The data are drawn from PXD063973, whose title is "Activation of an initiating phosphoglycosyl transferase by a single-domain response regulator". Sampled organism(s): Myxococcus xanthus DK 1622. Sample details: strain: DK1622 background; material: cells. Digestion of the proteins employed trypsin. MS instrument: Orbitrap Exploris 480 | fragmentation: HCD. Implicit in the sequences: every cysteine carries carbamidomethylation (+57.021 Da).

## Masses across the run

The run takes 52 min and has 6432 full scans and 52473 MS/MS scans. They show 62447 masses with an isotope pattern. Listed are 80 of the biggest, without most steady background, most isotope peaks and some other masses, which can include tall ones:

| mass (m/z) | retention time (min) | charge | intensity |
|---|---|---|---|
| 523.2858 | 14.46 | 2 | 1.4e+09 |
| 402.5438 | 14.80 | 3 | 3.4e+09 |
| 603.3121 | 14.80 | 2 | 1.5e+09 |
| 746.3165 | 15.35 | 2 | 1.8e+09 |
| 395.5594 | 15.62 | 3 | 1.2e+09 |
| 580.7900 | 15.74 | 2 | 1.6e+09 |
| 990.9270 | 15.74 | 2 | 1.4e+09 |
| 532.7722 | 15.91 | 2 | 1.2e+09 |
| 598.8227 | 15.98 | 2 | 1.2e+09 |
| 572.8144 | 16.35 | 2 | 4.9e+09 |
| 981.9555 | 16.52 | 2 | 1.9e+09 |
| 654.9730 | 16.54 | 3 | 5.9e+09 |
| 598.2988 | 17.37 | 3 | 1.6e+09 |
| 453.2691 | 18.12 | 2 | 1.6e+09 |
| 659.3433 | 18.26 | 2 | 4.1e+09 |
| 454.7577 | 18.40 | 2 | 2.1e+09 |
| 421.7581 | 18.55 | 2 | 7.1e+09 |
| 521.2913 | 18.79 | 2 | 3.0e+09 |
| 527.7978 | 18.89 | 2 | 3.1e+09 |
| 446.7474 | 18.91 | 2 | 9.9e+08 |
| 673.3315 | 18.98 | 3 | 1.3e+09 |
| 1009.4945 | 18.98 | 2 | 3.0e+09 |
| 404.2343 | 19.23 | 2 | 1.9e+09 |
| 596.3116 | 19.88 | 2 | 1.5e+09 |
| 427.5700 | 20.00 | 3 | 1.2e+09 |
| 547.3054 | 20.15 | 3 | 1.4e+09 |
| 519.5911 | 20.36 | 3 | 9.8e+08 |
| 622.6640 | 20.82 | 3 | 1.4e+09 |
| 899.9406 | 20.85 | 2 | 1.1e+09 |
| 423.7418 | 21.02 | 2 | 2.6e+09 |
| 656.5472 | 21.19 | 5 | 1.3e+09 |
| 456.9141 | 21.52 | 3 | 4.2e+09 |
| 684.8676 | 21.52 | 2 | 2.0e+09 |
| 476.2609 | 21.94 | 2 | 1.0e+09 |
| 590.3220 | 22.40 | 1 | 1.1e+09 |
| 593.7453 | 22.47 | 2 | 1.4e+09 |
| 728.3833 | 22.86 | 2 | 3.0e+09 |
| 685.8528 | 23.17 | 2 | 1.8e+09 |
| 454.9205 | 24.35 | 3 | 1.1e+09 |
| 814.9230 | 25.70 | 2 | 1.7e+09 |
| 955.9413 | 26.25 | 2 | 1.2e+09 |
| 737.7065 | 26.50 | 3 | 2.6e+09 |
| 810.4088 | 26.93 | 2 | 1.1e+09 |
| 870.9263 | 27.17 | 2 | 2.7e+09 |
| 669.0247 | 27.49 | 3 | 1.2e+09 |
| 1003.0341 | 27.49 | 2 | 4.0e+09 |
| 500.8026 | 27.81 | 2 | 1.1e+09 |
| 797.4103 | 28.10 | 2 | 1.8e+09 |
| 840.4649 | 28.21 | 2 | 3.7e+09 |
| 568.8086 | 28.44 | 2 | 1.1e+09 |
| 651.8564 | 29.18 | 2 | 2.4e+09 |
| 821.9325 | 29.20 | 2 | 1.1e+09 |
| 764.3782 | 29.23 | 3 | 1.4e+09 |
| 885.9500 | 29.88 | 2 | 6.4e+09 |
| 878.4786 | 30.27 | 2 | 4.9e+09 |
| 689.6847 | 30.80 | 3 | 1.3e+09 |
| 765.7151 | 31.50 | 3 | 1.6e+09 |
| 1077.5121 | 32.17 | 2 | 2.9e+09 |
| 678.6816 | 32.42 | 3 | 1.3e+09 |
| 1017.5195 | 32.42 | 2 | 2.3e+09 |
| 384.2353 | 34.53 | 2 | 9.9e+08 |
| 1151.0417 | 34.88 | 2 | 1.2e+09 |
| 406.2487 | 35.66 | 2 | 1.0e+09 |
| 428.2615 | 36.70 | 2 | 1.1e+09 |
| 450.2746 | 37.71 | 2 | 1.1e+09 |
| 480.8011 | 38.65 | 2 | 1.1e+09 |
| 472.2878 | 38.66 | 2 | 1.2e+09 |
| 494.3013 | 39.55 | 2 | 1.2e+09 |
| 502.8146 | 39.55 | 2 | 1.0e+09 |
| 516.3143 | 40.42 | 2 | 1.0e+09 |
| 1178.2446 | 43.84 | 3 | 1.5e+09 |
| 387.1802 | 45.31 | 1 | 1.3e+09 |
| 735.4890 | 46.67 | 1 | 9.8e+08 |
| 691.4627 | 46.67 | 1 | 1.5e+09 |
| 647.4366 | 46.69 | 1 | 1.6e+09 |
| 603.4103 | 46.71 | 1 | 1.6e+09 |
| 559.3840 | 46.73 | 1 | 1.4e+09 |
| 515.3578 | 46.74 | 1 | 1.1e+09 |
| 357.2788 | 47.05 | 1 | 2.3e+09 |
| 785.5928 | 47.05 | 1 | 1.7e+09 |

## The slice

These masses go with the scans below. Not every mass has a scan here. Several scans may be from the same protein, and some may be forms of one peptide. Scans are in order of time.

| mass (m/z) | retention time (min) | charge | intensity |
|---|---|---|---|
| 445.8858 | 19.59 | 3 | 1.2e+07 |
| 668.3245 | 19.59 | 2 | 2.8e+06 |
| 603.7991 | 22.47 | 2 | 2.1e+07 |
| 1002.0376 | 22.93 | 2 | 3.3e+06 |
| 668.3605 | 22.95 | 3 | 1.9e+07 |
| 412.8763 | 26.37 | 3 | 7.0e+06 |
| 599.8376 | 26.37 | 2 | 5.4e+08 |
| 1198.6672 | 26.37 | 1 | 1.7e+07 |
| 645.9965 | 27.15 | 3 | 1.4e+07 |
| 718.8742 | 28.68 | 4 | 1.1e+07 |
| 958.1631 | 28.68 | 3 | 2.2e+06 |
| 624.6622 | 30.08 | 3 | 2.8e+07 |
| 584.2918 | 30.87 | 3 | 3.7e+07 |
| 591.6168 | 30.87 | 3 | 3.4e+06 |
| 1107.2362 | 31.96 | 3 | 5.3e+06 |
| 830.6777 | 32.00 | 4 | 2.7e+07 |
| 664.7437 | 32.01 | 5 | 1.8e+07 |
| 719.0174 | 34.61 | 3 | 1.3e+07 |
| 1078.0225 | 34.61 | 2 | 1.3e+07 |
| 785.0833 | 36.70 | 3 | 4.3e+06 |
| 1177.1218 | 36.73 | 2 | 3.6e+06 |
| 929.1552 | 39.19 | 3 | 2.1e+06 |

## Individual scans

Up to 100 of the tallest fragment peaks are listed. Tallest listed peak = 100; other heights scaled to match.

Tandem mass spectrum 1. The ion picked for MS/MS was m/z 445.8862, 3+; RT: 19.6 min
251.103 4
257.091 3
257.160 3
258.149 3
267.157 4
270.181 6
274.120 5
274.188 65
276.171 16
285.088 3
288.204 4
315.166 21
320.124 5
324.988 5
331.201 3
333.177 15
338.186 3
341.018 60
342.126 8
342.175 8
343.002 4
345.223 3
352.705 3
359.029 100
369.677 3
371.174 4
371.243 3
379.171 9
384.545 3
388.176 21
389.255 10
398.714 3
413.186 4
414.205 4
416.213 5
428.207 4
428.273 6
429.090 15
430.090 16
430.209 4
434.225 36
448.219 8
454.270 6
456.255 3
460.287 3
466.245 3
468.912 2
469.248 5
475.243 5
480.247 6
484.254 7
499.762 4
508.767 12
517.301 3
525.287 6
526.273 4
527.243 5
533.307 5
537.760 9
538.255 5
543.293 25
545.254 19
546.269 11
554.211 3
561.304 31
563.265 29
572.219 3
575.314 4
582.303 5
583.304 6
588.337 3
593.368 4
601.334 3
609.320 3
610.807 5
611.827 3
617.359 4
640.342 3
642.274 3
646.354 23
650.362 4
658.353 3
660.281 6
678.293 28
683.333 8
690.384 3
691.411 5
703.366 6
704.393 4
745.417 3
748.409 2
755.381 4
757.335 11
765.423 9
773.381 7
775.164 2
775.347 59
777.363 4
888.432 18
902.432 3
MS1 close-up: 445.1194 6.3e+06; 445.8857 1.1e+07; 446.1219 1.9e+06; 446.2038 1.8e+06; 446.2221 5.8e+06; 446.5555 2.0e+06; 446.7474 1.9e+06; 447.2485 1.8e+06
Proposed sequence: DGFKLPDETEGK
Estimated probability: 99%
Could also be: -
Protein: Phosphoglucosamine mutase (glmM, Q1D498)
What each peak is: 775.347 y7 | 434.225 y4 | 561.304 b5 | 563.265 y5 | 678.293 y6 | 543.293 b5-H2O | 315.166 y3-H2O | 388.176 y7++ | 545.254 y5-H2O | 888.432 y8 | 276.171 FK internal | 333.177 y3 | 508.767 y9++ | 757.335 y7-H2O | 389.255 FKL internal | 379.171 y7-H2O++ | 448.219 b4 | 773.381 b7 | 660.281 y6-H2O | 320.124 b3 | 610.807 y11++ | 533.307 a5 | 582.303 y10++ | 416.213 y4-H2O | 499.762 y9-H2O++ | 430.209 b4-H2O | 658.353 b6 | 902.432 b8 | 572.219 PDETE internal | 640.342 b6-H2O

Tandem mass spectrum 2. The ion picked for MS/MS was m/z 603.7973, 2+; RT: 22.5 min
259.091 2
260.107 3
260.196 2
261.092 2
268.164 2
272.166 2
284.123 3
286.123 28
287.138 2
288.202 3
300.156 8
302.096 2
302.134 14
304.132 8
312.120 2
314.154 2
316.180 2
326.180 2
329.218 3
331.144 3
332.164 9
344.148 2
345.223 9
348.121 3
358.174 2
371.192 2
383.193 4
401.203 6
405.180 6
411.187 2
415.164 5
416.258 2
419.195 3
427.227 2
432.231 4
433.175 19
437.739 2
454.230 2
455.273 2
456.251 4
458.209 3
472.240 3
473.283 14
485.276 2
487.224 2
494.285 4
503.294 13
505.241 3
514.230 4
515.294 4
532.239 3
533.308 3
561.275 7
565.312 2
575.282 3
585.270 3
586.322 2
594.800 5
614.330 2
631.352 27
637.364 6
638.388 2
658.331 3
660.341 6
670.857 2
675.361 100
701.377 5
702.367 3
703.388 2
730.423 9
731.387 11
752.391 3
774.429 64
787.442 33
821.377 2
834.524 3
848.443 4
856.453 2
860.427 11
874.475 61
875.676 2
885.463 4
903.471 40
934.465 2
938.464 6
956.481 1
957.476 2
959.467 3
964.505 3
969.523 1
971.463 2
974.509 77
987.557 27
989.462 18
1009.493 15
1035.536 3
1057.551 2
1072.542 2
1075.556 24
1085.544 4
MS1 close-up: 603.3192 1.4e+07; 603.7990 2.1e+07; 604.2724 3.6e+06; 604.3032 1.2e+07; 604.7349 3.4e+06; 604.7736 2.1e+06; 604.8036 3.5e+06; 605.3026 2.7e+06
Proposed sequence: MTAEVAMQLGR
Estimated probability: 90%
Could also be: -
Protein: Phosphoglucosamine mutase (glmM, Q1D498)
What each peak is: 675.361 y6 | 974.509 y9 | 774.429 y7 | 903.471 y8 | 286.123 b3-H2O | 1075.556 y10 | 433.175 b4 | 302.134 TAE internal | 473.283 y4 | 345.223 y3 | 304.132 b3 | 300.156 AEV internal | 405.180 a4 | 401.203 TAEV internal | 594.800 prec-H2O++ | 415.164 b4-H2O | 456.251 y4-NH3 | 885.463 y8-H2O | 514.230 b5-H2O | 585.270 b6-H2O | 532.239 b5 | 284.123 TAE-H2O internal | 331.144 AMQ internal | 658.331 y6-NH3 | 260.107 MQ internal | 957.476 y9-NH3 | 1057.551 y10-H2O | 371.192 AEVA internal | 455.273 y4-H2O

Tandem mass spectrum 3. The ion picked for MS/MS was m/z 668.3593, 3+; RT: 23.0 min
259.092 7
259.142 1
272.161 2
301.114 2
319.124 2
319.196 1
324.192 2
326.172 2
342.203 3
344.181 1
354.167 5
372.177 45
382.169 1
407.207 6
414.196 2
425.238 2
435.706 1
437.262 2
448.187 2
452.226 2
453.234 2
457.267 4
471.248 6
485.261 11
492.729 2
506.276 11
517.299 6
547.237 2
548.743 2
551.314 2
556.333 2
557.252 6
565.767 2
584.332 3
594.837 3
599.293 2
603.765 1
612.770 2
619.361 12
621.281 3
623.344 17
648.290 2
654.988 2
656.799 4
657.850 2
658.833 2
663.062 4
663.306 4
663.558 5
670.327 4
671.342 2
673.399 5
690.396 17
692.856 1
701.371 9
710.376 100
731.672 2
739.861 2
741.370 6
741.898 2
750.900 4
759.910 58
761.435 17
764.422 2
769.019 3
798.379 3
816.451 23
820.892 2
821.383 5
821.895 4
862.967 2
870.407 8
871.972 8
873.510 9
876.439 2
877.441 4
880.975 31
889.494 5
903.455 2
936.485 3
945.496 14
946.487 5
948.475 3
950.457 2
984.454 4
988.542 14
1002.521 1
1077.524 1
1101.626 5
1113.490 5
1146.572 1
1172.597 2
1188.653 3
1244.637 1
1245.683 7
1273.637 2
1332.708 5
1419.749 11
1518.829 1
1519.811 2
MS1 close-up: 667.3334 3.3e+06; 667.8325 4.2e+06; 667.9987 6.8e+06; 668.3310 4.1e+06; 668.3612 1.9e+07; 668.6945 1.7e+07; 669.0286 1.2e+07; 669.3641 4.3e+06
Proposed sequence: IEELVSSGSIDSIRPTATK
Estimated probability: 99%
Could also be: -
Protein: Phosphoglucosamine mutase (glmM, Q1D498)
What each peak is: 710.376 y14++ | 759.910 y15++ | 372.177 b3 | 880.975 y17++ | 816.451 y16++ | 623.344 y12++ | 988.542 y9 | 945.496 y18++ | 485.261 b4 | 1419.749 y14 | 873.510 y8 | 701.371 y14-H2O++ | 871.972 y17-H2O++ | 1245.683 y12 | 259.092 EE internal | 471.248 EELV internal | 517.299 y5 | 673.399 y6 | 1332.708 y13 | 1101.626 y10 | 354.167 b3-H2O | 457.267 a4 | 750.900 y15-H2O++ | 342.203 ELV internal | 1188.653 y11 | 594.837 y11++ | 584.332 b5 | 936.485 y18-H2O++ | 437.262 y8++ | 657.850 y13-H2O++ | 551.314 y10++ | 319.124 SSGS internal | 556.333 a5 | 324.192 ELV-H2O internal | 319.196 y3 | 344.181 a3
Probable second peptide in the scan: SGVAHFAAENEQAAIVMTR (3+, m/z 668.00): 407.207 y3 | 452.226 b5 | 506.276 y4 | 599.293 b6 | 619.361 y5 | 670.327 b7 | 690.396 y6 | 741.370 b8 | 761.435 y7 | 870.407 b9 | 889.494 y8 | 984.454 b10 | 1113.490 b11

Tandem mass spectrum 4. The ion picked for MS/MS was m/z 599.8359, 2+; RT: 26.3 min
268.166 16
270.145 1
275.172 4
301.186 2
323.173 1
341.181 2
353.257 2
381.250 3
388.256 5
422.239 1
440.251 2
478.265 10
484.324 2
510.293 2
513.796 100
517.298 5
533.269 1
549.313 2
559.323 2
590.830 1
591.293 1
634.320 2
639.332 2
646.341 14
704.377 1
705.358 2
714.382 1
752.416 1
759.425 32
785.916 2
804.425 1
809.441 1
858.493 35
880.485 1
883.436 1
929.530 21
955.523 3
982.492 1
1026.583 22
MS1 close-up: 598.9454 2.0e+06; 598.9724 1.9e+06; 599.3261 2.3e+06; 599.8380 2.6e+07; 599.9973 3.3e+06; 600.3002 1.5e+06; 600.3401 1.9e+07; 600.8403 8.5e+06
Proposed sequence: TAPAVLEELGAK
Estimated probability: 99%
Could also be: -
Protein: Phosphoglucosamine mutase (glmM, Q1D498)
What each peak is: 513.796 y10++ | 858.493 y8 | 759.425 y7 | 1026.583 y10 | 929.530 y9 | 268.166 PAV internal | 646.341 y6 | 388.256 y4 | 517.298 y5 | 275.172 y3 | 381.250 PAVL internal | 639.332 PAVLEE internal | 341.181 b4 | 549.313 y11++ | 440.251 b5 | 510.293 PAVLE internal | 270.145 b3 | 422.239 b5-H2O | 323.173 b4-H2O | 590.830 prec-H2O++

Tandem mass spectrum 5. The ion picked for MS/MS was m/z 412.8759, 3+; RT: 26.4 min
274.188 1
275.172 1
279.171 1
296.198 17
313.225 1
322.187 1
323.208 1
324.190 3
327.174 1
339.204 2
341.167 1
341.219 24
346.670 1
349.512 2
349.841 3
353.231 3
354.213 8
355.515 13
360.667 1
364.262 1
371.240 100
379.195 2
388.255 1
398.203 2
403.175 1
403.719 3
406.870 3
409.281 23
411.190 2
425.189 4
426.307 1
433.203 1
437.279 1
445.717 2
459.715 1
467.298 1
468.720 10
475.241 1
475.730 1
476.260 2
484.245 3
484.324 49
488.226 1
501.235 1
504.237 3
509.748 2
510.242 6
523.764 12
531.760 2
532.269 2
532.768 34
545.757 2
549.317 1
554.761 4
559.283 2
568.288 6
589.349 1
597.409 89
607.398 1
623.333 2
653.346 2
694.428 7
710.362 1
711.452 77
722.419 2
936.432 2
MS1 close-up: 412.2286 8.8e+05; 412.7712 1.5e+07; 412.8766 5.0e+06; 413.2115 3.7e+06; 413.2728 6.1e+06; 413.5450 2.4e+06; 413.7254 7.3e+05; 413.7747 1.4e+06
Proposed sequence: TAPAVLEELGAK, carrying a calcium ion in place of two protons (+37.947 Da) at an undetermined site
Estimated probability: 40%
Could also be: -
Protein: Phosphoglucosamine mutase (glmM, Q1D498), if the peptide is right
What each peak is: 532.768 y10++ | 355.515 y10+++ | 523.764 y10-H2O++ | 568.288 y11++ | 484.245 y9++ | 406.870 prec-H2O+++ | 559.283 y11-H2O++ | 379.195 y11+++ | 475.241 y9-H2O++ | 388.255 y4 | 275.172 y3 | 475.730 y9-NH3++

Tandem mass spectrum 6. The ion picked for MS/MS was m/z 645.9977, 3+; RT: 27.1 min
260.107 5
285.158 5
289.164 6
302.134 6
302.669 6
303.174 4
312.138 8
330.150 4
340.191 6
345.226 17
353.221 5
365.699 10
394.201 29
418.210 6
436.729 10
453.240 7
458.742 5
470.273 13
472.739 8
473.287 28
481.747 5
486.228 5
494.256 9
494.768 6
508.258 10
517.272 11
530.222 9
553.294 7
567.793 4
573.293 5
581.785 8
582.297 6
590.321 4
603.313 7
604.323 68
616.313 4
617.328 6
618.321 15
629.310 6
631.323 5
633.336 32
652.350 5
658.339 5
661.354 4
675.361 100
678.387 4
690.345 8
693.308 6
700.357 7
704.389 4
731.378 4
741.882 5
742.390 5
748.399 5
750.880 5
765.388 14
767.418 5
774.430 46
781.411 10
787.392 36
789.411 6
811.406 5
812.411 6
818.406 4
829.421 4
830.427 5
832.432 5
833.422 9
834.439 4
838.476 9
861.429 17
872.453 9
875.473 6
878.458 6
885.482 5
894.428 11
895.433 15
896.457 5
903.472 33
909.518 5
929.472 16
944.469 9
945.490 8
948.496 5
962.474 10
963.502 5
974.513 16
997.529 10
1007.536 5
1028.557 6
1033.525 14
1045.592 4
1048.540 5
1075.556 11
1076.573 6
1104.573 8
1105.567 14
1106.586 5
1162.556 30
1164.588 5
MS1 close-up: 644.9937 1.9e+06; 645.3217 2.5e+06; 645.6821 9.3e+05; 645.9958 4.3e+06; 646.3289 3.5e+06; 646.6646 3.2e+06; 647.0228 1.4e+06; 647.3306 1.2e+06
Against scan 2, the neutral mass is about 729.39 Da heavier. Recurring here: scan 2's y3, y4, y6, y7, y8, y9 and y10. Moved by the same mass: scan 2's b3 to 1033.525 (b10 here), b4 to 1162.556 (b11 here).
Proposed sequence: GKANVYPMTAEVAMQLGR
Estimated probability: 99%
Could also be: -
Protein: Phosphoglucosamine mutase (glmM, Q1D498)
What each peak is: 675.361 y6 | 604.323 y5 | 774.430 y7 | 787.392 b15-H2O++ | 903.472 y8 | 633.336 b6 | 1162.556 b11 | 473.287 y4 | 861.429 b8 | 345.226 y3 | 974.513 y9 | 1033.525 b10 | 470.273 b5 | 1075.556 y10 | 365.699 b7++ | 508.258 b10-H2O++ | 962.474 b9 | 944.469 b9-H2O | 312.138 PMT-H2O internal | 581.785 b11++ | 472.739 b9-H2O++ | 453.240 b5-NH3 | 302.134 TAE internal | 302.669 y5++ | 481.747 b9++ | 285.158 ANV internal | 658.339 y6-NH3 | 631.323 b12++ | 260.107 MQ internal | 330.150 PMT internal | 616.313 b6-NH3

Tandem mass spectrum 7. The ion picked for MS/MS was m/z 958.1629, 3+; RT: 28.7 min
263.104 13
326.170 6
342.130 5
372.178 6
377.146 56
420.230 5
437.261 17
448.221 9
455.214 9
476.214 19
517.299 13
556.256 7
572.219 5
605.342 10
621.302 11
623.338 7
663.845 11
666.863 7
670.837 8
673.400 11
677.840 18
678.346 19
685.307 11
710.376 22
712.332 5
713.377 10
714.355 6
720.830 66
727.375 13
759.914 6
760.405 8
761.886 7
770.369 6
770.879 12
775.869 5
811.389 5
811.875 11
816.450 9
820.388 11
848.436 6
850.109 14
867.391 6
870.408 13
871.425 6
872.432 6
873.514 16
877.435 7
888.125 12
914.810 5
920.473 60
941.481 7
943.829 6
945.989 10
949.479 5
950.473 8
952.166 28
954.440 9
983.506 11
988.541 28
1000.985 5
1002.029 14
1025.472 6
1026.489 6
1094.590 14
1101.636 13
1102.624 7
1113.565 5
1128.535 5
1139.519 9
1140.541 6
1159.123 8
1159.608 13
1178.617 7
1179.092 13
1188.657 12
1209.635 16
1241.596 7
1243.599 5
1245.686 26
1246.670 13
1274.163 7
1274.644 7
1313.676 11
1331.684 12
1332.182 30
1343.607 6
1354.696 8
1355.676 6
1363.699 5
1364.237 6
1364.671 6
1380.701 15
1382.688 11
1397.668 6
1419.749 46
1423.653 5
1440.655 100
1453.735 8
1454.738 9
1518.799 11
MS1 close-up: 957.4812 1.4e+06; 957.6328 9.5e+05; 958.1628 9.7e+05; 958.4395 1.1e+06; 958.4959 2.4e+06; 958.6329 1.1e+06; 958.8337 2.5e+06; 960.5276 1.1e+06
Relative to scan 3, the neutral mass is about 869.41 Da heavier. Shared peaks include that scan's y10, y11, y12, y12++, y14, y14++, y15++ and y16++. Shifted by that mass: that scan's b3 to 1241.596 (b11 here), b4 to 1354.696 (b12 here), b5 to 1453.735 (b13 here).
Proposed sequence: LPDETEGKIEELVSSGSIDSIRPTATK
Estimated probability: 99%
Could also be: -
Protein: Phosphoglucosamine mutase (glmM, Q1D498)
What each peak is: 920.473 y26+++ | 1419.749 y14 | 1332.182 y25++ isotope | 988.541 y9 | 952.166 prec-H2O+++ | 1245.686 y12 | 710.376 y14++ | 678.346 b12++ isotope | 677.840 b12++ | 437.261 y8++ | 1209.635 y23++ | 873.514 y8 | 1002.029 y19++ | 1094.590 y21++ | 870.408 b8 | 1101.636 y10 | 517.299 y5 | 727.375 b13++ | 770.879 b14++ | 888.125 y25+++ | 1331.684 y25++ | 1188.657 y11 | 685.307 b6 | 621.302 b11++ | 983.506 b9 | 673.400 y6 | 1518.799 y15 | 455.214 b4 | 1454.738 b13 isotope | 816.450 y16++ | 1159.123 y22++ | 1453.735 b13 | 1354.696 b12 | 1178.617 b22++ | 1241.596 b11 | 877.435 b17-H2O++ | 1274.163 y24++ | 623.338 y12++ | 666.863 y13++ | 556.256 b5 | 761.886 b14-H2O++ | 326.170 b3 | 759.914 y15++ | 372.178 IEE internal | 572.219 PDETE internal | 342.130 PDE internal | 1363.699 b26++

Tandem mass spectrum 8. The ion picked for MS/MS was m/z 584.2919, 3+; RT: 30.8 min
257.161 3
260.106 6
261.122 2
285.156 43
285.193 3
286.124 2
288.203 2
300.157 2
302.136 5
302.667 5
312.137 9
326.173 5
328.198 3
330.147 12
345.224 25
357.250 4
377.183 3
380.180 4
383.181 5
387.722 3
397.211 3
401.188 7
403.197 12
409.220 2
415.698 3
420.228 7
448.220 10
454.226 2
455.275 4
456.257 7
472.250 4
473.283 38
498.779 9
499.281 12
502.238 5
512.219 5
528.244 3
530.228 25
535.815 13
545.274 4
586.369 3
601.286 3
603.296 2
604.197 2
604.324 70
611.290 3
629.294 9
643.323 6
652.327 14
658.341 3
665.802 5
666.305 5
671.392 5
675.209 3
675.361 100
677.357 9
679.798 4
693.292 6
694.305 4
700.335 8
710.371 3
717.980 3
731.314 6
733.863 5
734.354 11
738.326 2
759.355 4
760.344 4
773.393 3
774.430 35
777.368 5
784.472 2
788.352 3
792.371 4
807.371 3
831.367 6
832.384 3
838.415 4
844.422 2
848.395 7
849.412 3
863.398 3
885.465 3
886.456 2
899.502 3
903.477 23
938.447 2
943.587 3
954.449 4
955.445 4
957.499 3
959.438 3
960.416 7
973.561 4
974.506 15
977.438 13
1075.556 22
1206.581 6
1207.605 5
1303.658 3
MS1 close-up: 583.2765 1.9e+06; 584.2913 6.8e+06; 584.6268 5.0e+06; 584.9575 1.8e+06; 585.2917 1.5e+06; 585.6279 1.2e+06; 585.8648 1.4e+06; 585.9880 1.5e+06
Relative to scan 6, this peptide measures about 185.12 Da lighter. The peaks in common include that scan's y4, y5, y5++, y6, y7, y8, y9 and y10. Shifted by that mass: scan 6's b5 to 285.156 (b3 here), b6 to 448.220 (b4 here), b9 to 777.368 (b7 here), b10 to 848.395 (b8 here), b11 to 977.438 (b9 here).
Proposed sequence: ANVYPMTAEVAMQLGR
Estimated probability: 99%
Could also be: -
Protein: Phosphoglucosamine mutase (glmM, Q1D498)
What each peak is: 675.361 y6 | 604.324 y5 | 285.156 b3 | 473.283 y4 | 774.430 y7 | 530.228 PMTAE internal | 345.224 y3 | 903.477 y8 | 1075.556 y10 | 974.506 y9 | 652.327 y12++ | 977.438 b9 | 330.147 PMT internal | 448.220 b4 | 312.137 PMT-H2O internal | 629.294 PMTAEV internal | 848.395 b8 | 960.416 b9-NH3 | 401.188 PMTA internal | 420.228 a4 | 456.257 y4-NH3 | 1206.581 y11 | 260.106 MQ internal | 643.323 y12-H2O++ | 831.367 b8-NH3 | 777.368 b7 | 733.863 y13++ | 302.667 y5++ | 302.136 TAE internal | 759.355 b7-H2O | 455.275 y4-H2O | 545.274 b5 | 760.344 b7-NH3 | 1303.658 y12 | 257.161 a3 | 658.341 y6-NH3 | 528.244 b5-NH3 | 885.465 y8-H2O | 328.198 y3-NH3 | 957.499 y9-NH3 | 959.438 b9-H2O | 377.183 NVY internal | 387.722 y7++ | 261.122 YP internal | 886.456 y8-NH3 | 300.157 AEV internal
Probable second peptide in the scan: LGPDIWQPLK (2+, m/z 583.83): 357.250 y3 | 671.392 y5 | 784.472 y6 | 899.502 y7

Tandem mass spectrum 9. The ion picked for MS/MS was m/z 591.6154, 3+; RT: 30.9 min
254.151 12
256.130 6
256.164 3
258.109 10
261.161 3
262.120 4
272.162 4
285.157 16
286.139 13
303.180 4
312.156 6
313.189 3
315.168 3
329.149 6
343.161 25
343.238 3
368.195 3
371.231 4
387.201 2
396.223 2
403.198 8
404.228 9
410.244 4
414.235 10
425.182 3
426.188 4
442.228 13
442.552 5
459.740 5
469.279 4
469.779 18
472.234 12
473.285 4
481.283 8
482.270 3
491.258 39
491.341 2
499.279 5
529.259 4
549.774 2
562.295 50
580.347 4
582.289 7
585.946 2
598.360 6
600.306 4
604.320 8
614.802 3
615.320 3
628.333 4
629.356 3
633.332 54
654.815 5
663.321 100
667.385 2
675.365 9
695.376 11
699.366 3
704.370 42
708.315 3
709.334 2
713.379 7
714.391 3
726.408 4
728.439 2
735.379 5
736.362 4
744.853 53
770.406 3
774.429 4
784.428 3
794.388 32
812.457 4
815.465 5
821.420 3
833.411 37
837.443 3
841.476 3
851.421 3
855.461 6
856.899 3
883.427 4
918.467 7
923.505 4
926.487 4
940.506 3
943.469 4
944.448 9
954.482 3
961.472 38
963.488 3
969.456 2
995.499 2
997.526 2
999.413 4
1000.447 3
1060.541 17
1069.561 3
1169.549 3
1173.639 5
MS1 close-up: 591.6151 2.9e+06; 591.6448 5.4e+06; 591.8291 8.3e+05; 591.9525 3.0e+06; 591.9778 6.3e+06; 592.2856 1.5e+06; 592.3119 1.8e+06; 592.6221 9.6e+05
Relative to scan 8, this peptide measures about 21.97 Da heavier. The peaks in common include scan 8's b3, y4, y5, y6 and y7. Moved by the same mass, divided by the ion's charge: scan 8's b9 to 999.413, y12++ to 663.321, y13++ to 744.853.
Proposed sequence: ANVYPMTAEVAMQLGR with a sodium ion in place of a proton (+21.982 Da) (unlocalised)
Estimated probability: 90%
Could also be: -
Protein: Phosphoglucosamine mutase (glmM, Q1D498)
What each peak is: 663.321 y12++ | 744.853 y13++ | 794.388 y14++ | 285.157 b3 | 675.365 y6 | 604.320 y5 | 654.815 y12-NH3++ | 774.429 y7 | 473.285 y4 | 999.413 b9 | 614.802 y11++ | 851.421 y15++ | 1169.549 b11 | 585.946 prec-NH3+++

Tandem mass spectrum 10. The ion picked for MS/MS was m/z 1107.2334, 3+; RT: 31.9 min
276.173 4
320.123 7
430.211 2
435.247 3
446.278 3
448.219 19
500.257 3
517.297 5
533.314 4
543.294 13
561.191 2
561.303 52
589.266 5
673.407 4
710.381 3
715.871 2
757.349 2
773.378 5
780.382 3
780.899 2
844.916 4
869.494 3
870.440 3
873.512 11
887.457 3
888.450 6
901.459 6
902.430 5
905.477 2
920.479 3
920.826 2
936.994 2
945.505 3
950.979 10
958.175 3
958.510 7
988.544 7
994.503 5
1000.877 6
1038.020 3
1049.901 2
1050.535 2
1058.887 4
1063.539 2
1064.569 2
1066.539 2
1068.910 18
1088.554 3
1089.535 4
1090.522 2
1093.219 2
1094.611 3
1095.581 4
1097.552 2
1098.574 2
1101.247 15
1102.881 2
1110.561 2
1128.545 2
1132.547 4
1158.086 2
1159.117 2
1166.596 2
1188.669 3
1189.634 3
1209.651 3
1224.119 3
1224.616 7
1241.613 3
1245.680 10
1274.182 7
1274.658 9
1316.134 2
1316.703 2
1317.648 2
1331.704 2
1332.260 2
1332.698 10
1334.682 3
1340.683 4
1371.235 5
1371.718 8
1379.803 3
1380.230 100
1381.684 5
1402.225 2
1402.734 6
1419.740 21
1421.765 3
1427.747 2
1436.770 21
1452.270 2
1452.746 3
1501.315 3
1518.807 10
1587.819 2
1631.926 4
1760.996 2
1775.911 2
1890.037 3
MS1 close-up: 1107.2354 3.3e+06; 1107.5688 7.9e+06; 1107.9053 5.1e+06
Compared with scan 7, this peptide measures about 447.21 Da heavier. Shared peaks include that scan's y14, y14++, y15, y21++, y22++, y23++, y24++ and y25++. Shifted by that mass, divided by the ion's charge: scan 7's b3 to 773.378 (b7 here), b4 to 902.430 (b8 here), b8 to 1317.648 (b12 here), b11++ to 844.916 (b15++ here), b12++ to 901.459 (b16++ here).
Proposed sequence: DGFKLPDETEGKIEELVSSGSIDSIRPTATK
Estimated probability: 99%
Could also be: -
Protein: Phosphoglucosamine mutase (glmM, Q1D498)
What each peak is: 1380.230 y26++ | 561.303 b5 | 1419.740 y14 | 1436.770 y27++ | 448.219 b4 | 1101.247 prec-H2O+++ | 543.294 b5-H2O | 873.512 y8 | 950.979 b17++ | 1332.698 y13 | 1245.680 y12 | 1518.807 y15 | 1371.718 y26-NH3++ | 988.544 y9 | 1224.616 b23++ isotope | 1274.182 y24++ | 320.123 b3 | 901.459 b16++ | 1402.734 y14-NH3 | 994.503 b18++ | 517.297 y5 | 773.378 b7 | 902.430 b8 | 533.314 a5 | 673.407 y6 | 844.916 b15++ | 276.173 FK internal | 1631.926 y16 | 1209.651 y23++ | 1188.669 y11 | 1094.611 y21++ | 446.278 GFKL internal | 945.505 y18++ | 710.381 y14++ | 1224.119 b23++ | 780.382 b14++ | 1038.020 b19++ | 1402.225 b26++ | 430.211 b4-H2O | 1331.704 y25++ | 1317.648 b12 | 1166.596 b22++ | 1066.539 b20++ | 1159.117 y22++ | 1427.747 y27-H2O++ | 936.994 y18-NH3++ | 1158.086 b22-NH3++ | 715.871 b13++

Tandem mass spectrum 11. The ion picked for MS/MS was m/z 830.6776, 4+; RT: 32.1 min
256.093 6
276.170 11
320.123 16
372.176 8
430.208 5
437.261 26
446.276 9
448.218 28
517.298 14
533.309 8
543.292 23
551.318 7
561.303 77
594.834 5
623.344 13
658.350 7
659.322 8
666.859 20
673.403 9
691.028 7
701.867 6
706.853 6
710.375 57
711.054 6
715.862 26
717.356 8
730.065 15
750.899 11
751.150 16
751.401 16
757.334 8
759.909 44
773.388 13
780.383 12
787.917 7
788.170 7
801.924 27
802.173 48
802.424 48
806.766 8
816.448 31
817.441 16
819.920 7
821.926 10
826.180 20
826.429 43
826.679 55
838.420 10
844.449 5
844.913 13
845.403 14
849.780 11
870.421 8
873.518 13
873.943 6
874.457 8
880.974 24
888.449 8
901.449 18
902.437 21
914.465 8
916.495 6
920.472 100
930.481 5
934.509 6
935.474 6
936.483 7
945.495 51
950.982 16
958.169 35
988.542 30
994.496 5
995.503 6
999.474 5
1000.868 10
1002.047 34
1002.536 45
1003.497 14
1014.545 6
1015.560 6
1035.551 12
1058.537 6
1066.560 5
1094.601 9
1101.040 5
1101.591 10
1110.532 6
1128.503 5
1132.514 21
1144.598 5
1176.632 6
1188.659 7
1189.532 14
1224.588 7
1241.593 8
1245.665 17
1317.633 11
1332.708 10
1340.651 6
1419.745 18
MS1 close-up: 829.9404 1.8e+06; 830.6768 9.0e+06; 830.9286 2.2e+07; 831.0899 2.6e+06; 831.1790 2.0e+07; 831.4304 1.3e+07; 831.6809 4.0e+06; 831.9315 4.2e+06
Same neutral mass as scan 10, at another charge and at about the same time. The peaks in common include scan 10's y9, y11, y12, y13, y14, y14++, y18++ and y21++.
Proposed sequence: DGFKLPDETEGKIEELVSSGSIDSIRPTATK
Estimated probability: 99%
Could also be: -
Protein: Phosphoglucosamine mutase (glmM, Q1D498)
What each peak is: 920.472 y26+++ | 561.303 b5 | 710.375 y14++ | 826.679 prec-NH3++++ isotope | 945.495 y18++ | 802.424 y30++++ 2nd isotope | 802.173 y30++++ isotope | 759.909 y15++ | 826.429 prec-NH3++++ | 958.169 y27+++ | 1002.047 y19++ | 816.448 y16++ | 988.542 y9 | 448.218 b4 | 801.924 y30++++ | 715.862 b13++ | 437.261 y8++ | 880.974 y17++ | 543.292 b5-H2O | 1132.514 b10 | 902.437 b8 | 666.859 y13++ | 826.180 prec-H2O++++ | 901.449 b16++ | 1419.745 y14 | 1245.665 y12 | 751.401 y15-NH3++ | 950.982 b17++ | 320.123 b3 | 730.065 y21+++ | 517.298 y5 | 845.403 b24+++ | 1189.532 b11 | 873.518 y8 | 623.344 y12++ | 773.388 b7 | 844.913 b15++ | 780.383 b14++ | 849.780 y24+++ | 276.170 FK internal | 750.899 y15-H2O++ | 1317.633 b12 | 1332.708 y13 | 1000.868 y28+++ | 673.403 y6 | 446.276 GFKL internal | 1094.601 y21++ | 533.309 a5 | 372.176 IEE internal | 659.322 b12++ | 806.766 y23+++ | 936.483 y18-H2O++ | 658.350 b6 | 551.318 y10++ | 1188.659 y11 | 711.054 y20+++ | 1058.537 b30+++ | 701.867 y14-NH3++ | 706.853 b13-H2O++ | 1101.040 b21-H2O++ | 994.496 b18++ | 430.208 b4-H2O | 594.834 y11++

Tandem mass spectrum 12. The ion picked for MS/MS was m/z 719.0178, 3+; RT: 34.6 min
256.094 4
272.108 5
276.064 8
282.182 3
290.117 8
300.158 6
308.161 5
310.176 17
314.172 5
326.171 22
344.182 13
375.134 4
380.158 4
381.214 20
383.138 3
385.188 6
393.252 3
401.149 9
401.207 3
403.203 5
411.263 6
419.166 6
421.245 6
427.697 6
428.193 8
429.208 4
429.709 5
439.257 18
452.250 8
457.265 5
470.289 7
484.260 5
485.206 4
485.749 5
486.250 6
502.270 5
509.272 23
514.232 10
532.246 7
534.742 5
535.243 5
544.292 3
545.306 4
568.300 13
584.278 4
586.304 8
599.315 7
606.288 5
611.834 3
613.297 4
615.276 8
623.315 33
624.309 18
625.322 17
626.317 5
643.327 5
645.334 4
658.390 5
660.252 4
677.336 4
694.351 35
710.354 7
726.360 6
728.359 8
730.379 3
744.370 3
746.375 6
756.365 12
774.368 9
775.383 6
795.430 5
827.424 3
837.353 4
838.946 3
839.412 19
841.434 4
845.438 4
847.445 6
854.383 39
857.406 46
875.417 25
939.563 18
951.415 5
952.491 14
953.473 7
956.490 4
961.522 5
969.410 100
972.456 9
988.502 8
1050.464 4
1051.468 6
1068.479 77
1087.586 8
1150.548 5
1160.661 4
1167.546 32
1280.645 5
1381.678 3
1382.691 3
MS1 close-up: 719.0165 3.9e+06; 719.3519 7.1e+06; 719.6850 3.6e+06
Proposed sequence: ELTLEGMTIVVDCANGAAYK
Estimated probability: 99%
Could also be: -
Protein: Phosphoglucosamine mutase (glmM, Q1D498)
What each peak is: 969.410 y9 | 1068.479 y10 | 857.406 b8-H2O | 854.383 y8 | 694.351 y7 | 623.315 y6 | 1167.546 y11 | 875.417 b8 | 509.272 y5 | 326.171 b3-H2O | 381.214 y3 | 439.257 b4-H2O | 625.322 b6-H2O | 310.176 y2 | 568.300 b5-H2O | 344.182 b3 | 756.365 b7-H2O | 774.368 b7 | 988.502 b9 | 276.064 DC internal | 586.304 b5 | 452.250 y4 | 290.117 GMT internal | 427.697 y8++ | 300.158 LEG internal | 746.375 a7 | 643.327 b6 | 314.172 VVD internal | 457.265 b4 | 272.108 GMT-H2O internal | 535.243 y10++ isotope | 606.288 y6-NH3 | 534.742 y10++ | 403.203 GMTI internal | 1050.464 y10-H2O | 485.206 y9++ | 837.353 y8-NH3 | 584.278 y11++ | 375.134 VDC internal | 1382.691 y13 isotope | 1381.678 y13

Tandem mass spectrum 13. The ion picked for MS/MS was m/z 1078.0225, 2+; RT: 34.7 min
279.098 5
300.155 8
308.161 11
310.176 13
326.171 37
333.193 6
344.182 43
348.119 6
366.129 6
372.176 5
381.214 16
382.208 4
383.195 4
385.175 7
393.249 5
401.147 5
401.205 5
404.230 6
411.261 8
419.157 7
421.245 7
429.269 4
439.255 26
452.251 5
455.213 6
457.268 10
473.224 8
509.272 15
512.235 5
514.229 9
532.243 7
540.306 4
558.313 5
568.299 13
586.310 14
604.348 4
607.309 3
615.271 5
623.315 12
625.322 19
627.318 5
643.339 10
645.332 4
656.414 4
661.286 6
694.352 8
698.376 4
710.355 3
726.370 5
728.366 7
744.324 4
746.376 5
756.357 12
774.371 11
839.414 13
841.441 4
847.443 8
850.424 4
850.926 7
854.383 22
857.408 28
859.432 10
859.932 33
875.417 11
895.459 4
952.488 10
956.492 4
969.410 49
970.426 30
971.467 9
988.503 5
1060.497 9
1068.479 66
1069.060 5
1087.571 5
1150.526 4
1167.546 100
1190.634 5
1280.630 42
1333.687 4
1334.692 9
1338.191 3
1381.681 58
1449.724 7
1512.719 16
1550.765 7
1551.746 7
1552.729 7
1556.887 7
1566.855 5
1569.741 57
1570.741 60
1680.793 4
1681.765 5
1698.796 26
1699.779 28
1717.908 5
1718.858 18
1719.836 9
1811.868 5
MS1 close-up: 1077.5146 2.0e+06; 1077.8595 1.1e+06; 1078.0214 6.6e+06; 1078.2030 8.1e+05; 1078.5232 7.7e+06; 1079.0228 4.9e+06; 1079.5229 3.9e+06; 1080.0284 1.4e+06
The same neutral mass as scan 12, in a different charge state and at about the same time. Shared peaks include scan 12's y5, y6, y7, y8, y9, y10, y11 and y13.
Proposed sequence: ELTLEGMTIVVDCANGAAYK
Estimated probability: 99%
Could also be: -
Protein: Phosphoglucosamine mutase (glmM, Q1D498)
What each peak is: 1167.546 y11 | 1068.479 y10 | 1570.741 y15 isotope | 1381.681 y13 | 1569.741 y15 | 969.410 y9 | 344.182 b3 | 1280.630 y12 | 326.171 b3-H2O | 857.408 b8-H2O | 439.255 b4-H2O | 1698.796 y16 | 854.383 y8 | 625.322 b6-H2O | 1512.719 y14 | 381.214 y3 | 509.272 y5 | 586.310 b5 | 568.299 b5-H2O | 310.176 y2 | 756.357 b7-H2O | 623.315 y6 | 875.417 b8 | 774.371 b7 | 457.268 b4 | 694.352 y7 | 300.155 LEG internal | 1552.729 y15-NH3 | 419.157 EGMT internal | 558.313 a5 | 1681.765 y16-NH3 | 1087.571 b10 | 452.251 y4 | 988.503 b9 | 401.205 TLEG internal | 1811.868 y17 | 746.376 a7 | 429.269 a4 | 1150.526 y11-NH3
Probable second peptide in the scan: YDSAPATDGSGTALGWTVAWK (2+, m/z 1077.51): 279.098 b2 | 333.193 y2 | 366.129 b3 | 404.230 y3 | 604.348 y5 | 847.443 y7 | 1333.687 y13

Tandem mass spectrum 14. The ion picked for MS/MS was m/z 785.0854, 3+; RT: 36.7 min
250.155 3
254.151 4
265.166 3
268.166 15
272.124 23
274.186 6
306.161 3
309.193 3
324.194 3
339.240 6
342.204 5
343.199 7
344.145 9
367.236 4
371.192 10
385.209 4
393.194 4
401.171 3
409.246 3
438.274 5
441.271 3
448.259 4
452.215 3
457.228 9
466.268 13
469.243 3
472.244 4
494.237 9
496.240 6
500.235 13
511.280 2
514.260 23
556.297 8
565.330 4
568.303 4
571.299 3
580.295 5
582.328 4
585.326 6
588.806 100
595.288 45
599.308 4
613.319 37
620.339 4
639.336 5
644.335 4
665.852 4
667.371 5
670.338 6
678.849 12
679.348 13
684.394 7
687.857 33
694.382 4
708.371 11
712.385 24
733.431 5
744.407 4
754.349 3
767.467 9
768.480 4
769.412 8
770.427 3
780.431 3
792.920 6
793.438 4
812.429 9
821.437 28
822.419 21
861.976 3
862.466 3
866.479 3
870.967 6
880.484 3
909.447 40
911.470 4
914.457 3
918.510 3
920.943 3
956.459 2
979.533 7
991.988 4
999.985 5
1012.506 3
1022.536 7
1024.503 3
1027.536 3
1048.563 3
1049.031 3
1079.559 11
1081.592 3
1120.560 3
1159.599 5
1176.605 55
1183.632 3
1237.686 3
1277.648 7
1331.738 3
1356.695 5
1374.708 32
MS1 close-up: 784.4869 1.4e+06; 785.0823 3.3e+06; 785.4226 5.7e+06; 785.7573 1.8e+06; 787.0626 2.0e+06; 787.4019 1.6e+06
Proposed sequence: GVDVELVGPLPTPGISNITTSMR
Estimated probability: 99%
Could also be: -
Protein: Phosphoglucosamine mutase (glmM, Q1D498)
What each peak is: 588.806 y11++ | 1176.605 y11 | 595.288 y5 | 909.447 y8 | 613.319 b6 | 687.857 y13++ | 1374.708 y13 | 821.437 y16++ | 712.385 b7 | 272.124 b3 | 822.419 y7 | 268.166 GPL internal | 500.235 b5 | 466.268 PTPGI internal | 679.348 y13-NH3++ | 678.849 y13-H2O++ | 1079.559 y10 | 708.371 y6 | 371.192 b4 | 494.237 y4 | 344.145 DVE internal | 812.429 y16-H2O++ | 457.228 DVEL internal | 769.412 b8 | 979.533 b10 | 343.199 a4 | 684.394 a7 | 1022.536 y9 | 1277.648 y12 | 585.326 a6 | 792.920 y15++ | 870.967 y17++ | 580.295 y11-NH3++ | 1159.599 y11-NH3 | 1356.695 y13-H2O | 342.204 VEL internal | 639.336 y12++ | 744.407 y14++ | 393.194 y3 | 367.236 LVGP internal | 582.328 PGISNI internal | 254.151 VGP internal | 694.382 b7-H2O | 472.244 a5 | 918.510 y18-H2O++ | 862.466 y17-NH3++ | 1331.738 b14 | 441.271 VELV internal | 866.479 b9 | 306.161 y2 | 409.246 PLPT internal | 861.976 y17-H2O++ | 324.194 VEL-H2O internal | 469.243 PGISN internal

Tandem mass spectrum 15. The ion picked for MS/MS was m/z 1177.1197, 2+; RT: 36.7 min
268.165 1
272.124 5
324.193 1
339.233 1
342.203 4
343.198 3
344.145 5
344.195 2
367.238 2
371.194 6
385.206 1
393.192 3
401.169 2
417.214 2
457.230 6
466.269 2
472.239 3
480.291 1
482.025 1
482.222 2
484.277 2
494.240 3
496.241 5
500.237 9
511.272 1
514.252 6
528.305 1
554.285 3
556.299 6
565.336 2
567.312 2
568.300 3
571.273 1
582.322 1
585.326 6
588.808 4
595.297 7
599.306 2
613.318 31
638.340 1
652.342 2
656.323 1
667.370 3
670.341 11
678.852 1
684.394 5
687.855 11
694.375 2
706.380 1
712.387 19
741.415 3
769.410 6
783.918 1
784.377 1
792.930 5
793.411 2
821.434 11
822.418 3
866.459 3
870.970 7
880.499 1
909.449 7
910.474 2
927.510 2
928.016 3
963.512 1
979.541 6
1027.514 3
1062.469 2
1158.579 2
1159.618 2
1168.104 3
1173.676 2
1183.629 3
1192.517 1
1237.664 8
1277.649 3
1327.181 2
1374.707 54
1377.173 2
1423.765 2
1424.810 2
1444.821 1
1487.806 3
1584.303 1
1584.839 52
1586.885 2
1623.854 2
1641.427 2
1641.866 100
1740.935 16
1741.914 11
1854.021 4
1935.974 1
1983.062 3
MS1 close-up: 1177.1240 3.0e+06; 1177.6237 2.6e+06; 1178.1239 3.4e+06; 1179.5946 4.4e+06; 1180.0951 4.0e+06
The same neutral mass as scan 14, in a different charge state and at about the same time. Shared peaks include scan 14's y8, y11++, y12, y13, y13++, y15++, y16++ and y17++.
Proposed sequence: GVDVELVGPLPTPGISNITTSMR
Estimated probability: 99%
Could also be: -
Protein: Phosphoglucosamine mutase (glmM, Q1D498)
What each peak is: 1641.866 y16 | 1374.707 y13 | 1584.839 y15 | 613.318 b6 | 712.387 b7 | 1740.935 y17 | 821.434 y16++ | 1741.914 b18-NH3 | 687.855 y13++ | 500.237 b5 | 595.297 y5 | 870.970 y17++ | 909.449 y8 | 371.194 b4 | 457.230 DVEL internal | 769.410 b8 | 979.541 b10 | 585.326 a6 | 344.145 DVE internal | 792.930 y15++ | 272.124 b3 | 684.394 a7 | 588.808 y11++ | 1854.021 y18 | 342.203 VEL internal | 1168.104 prec-H2O++ | 1983.062 y19 | 343.198 a4 | 393.192 y3 | 1487.806 y14 | 822.418 y7 | 928.016 y18++ isotope | 866.459 b9 | 494.240 y4 | 741.415 a8 | 1277.649 y12 | 472.239 a5 | 694.375 b7-H2O | 927.510 y18++ | 1623.854 y16-H2O | 1158.579 y11-H2O | 466.269 PTPGI internal | 482.222 b5-H2O | 367.238 LVGP internal | 678.852 y13-H2O++ | 783.918 y15-H2O++ | 1444.821 b15 | 324.193 VEL-H2O internal | 268.165 GPL internal | 582.322 PGISNI internal

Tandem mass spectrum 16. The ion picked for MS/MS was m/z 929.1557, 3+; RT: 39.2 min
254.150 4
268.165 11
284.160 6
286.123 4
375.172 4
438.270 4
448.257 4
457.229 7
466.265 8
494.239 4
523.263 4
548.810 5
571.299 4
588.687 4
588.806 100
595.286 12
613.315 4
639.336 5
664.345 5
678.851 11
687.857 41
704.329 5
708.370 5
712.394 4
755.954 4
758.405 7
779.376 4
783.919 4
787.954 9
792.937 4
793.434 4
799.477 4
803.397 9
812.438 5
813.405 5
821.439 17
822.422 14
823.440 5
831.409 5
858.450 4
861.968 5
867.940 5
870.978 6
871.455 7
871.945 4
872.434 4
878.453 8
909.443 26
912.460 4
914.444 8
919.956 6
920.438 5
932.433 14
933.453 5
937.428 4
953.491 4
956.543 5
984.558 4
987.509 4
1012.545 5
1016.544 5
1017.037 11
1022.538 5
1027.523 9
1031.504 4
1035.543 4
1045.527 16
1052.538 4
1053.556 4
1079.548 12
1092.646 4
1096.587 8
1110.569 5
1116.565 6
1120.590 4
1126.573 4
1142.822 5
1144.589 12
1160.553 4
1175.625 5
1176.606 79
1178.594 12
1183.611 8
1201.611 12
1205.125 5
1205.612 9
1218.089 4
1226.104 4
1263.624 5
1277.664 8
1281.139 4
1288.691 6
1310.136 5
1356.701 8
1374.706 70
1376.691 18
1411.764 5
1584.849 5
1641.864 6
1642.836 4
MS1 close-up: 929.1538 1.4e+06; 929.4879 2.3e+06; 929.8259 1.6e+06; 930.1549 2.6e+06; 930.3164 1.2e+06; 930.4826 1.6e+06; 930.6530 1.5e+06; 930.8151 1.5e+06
Against scan 14, the neutral mass is about 432.21 Da heavier. The peaks in common include that scan's y11++, y12, y12++, y13, y13++, y15++, y16++ and y17++. Moved by the same mass: that scan's b3 to 704.329 (b7 here), b4 to 803.397 (b8 here), b5 to 932.433 (b9 here), b6 to 1045.527 (b10 here), b7 to 1144.589 (b11 here).
Proposed sequence: LTSMGVDVELVGPLPTPGISNITTSMR
Estimated probability: 99%
Could also be: -
Protein: Phosphoglucosamine mutase (glmM, Q1D498)
What each peak is: 588.806 y11++ | 1176.606 y11 | 1374.706 y13 | 687.857 y13++ | 909.443 y8 | 821.439 y16++ | 1045.527 b10 | 822.422 y7 | 932.433 b9 | 1201.611 b12 | 1144.589 b11 | 595.286 y5 | 1079.548 y10 | 268.165 GPL internal | 678.851 y13-H2O++ | 803.397 b8 | 1027.523 b10-H2O | 1356.701 y13-H2O | 466.265 PTPGI internal | 914.444 b9-H2O | 1277.664 y12 | 1183.611 b12-H2O | 457.229 DVEL internal | 1641.864 y16 | 284.160 b3-H2O | 870.978 y17++ | 1022.538 y9 | 1411.764 b14 | 708.370 y6 | 812.438 y16-H2O++ | 639.336 y12++ | 1584.849 y15 | 861.968 y17-H2O++ | 704.329 b7 | 571.299 b6-H2O | 375.172 SMGV internal | 1126.573 b11-H2O | 793.434 y15++ isotope | 494.239 y4 | 254.150 VGP internal | 792.937 y15++ | 783.919 y15-H2O++

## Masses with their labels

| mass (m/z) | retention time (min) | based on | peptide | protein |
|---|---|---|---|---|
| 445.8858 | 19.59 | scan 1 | DGFKLPDETEGK | glmM |
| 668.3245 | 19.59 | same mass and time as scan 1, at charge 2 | DGFKLPDETEGK | glmM |
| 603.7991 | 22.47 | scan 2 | MTAEVAMQLGR | glmM |
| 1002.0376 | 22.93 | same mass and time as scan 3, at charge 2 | IEELVSSGSIDSIRPTATK | glmM |
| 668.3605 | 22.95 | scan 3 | IEELVSSGSIDSIRPTATK | glmM |
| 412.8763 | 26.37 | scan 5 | TAPAVLEELGAK plus a calcium ion in place of two protons (+37.947 Da), site not determined (only a guess) | glmM, if the peptide is right |
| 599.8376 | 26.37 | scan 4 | TAPAVLEELGAK | glmM |
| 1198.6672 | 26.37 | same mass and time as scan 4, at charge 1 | TAPAVLEELGAK | glmM |
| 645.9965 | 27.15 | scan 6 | GKANVYPMTAEVAMQLGR | glmM |
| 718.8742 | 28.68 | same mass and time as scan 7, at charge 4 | LPDETEGKIEELVSSGSIDSIRPTATK | glmM |
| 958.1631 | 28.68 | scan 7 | LPDETEGKIEELVSSGSIDSIRPTATK | glmM |
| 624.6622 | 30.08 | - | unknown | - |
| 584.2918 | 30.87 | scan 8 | ANVYPMTAEVAMQLGR | glmM |
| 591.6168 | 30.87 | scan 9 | ANVYPMTAEVAMQLGR and a sodium ion in place of a proton (+21.982 Da), position not fixed by the fragments | glmM |
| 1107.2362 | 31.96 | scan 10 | DGFKLPDETEGKIEELVSSGSIDSIRPTATK | glmM |
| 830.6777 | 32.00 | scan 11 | DGFKLPDETEGKIEELVSSGSIDSIRPTATK | glmM |
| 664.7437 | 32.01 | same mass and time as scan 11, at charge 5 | DGFKLPDETEGKIEELVSSGSIDSIRPTATK | glmM |
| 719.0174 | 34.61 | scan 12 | ELTLEGMTIVVDCANGAAYK | glmM |
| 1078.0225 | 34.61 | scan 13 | ELTLEGMTIVVDCANGAAYK | glmM |
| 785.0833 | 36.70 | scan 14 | GVDVELVGPLPTPGISNITTSMR | glmM |
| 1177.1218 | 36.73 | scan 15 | GVDVELVGPLPTPGISNITTSMR | glmM |
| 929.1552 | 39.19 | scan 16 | LTSMGVDVELVGPLPTPGISNITTSMR | glmM |

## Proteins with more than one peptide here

- Scans 1, 2, 3, 4, 6, 7, 8, 9, 10, 11, 12, 13, 14, 15 and 16: 11 peptides of Phosphoglucosamine mutase (glmM, Q1D498). These scans cover residues 20-37, 73-99, 124-154 and 179-210 of its 458 residues. Scan 5 may belong here too.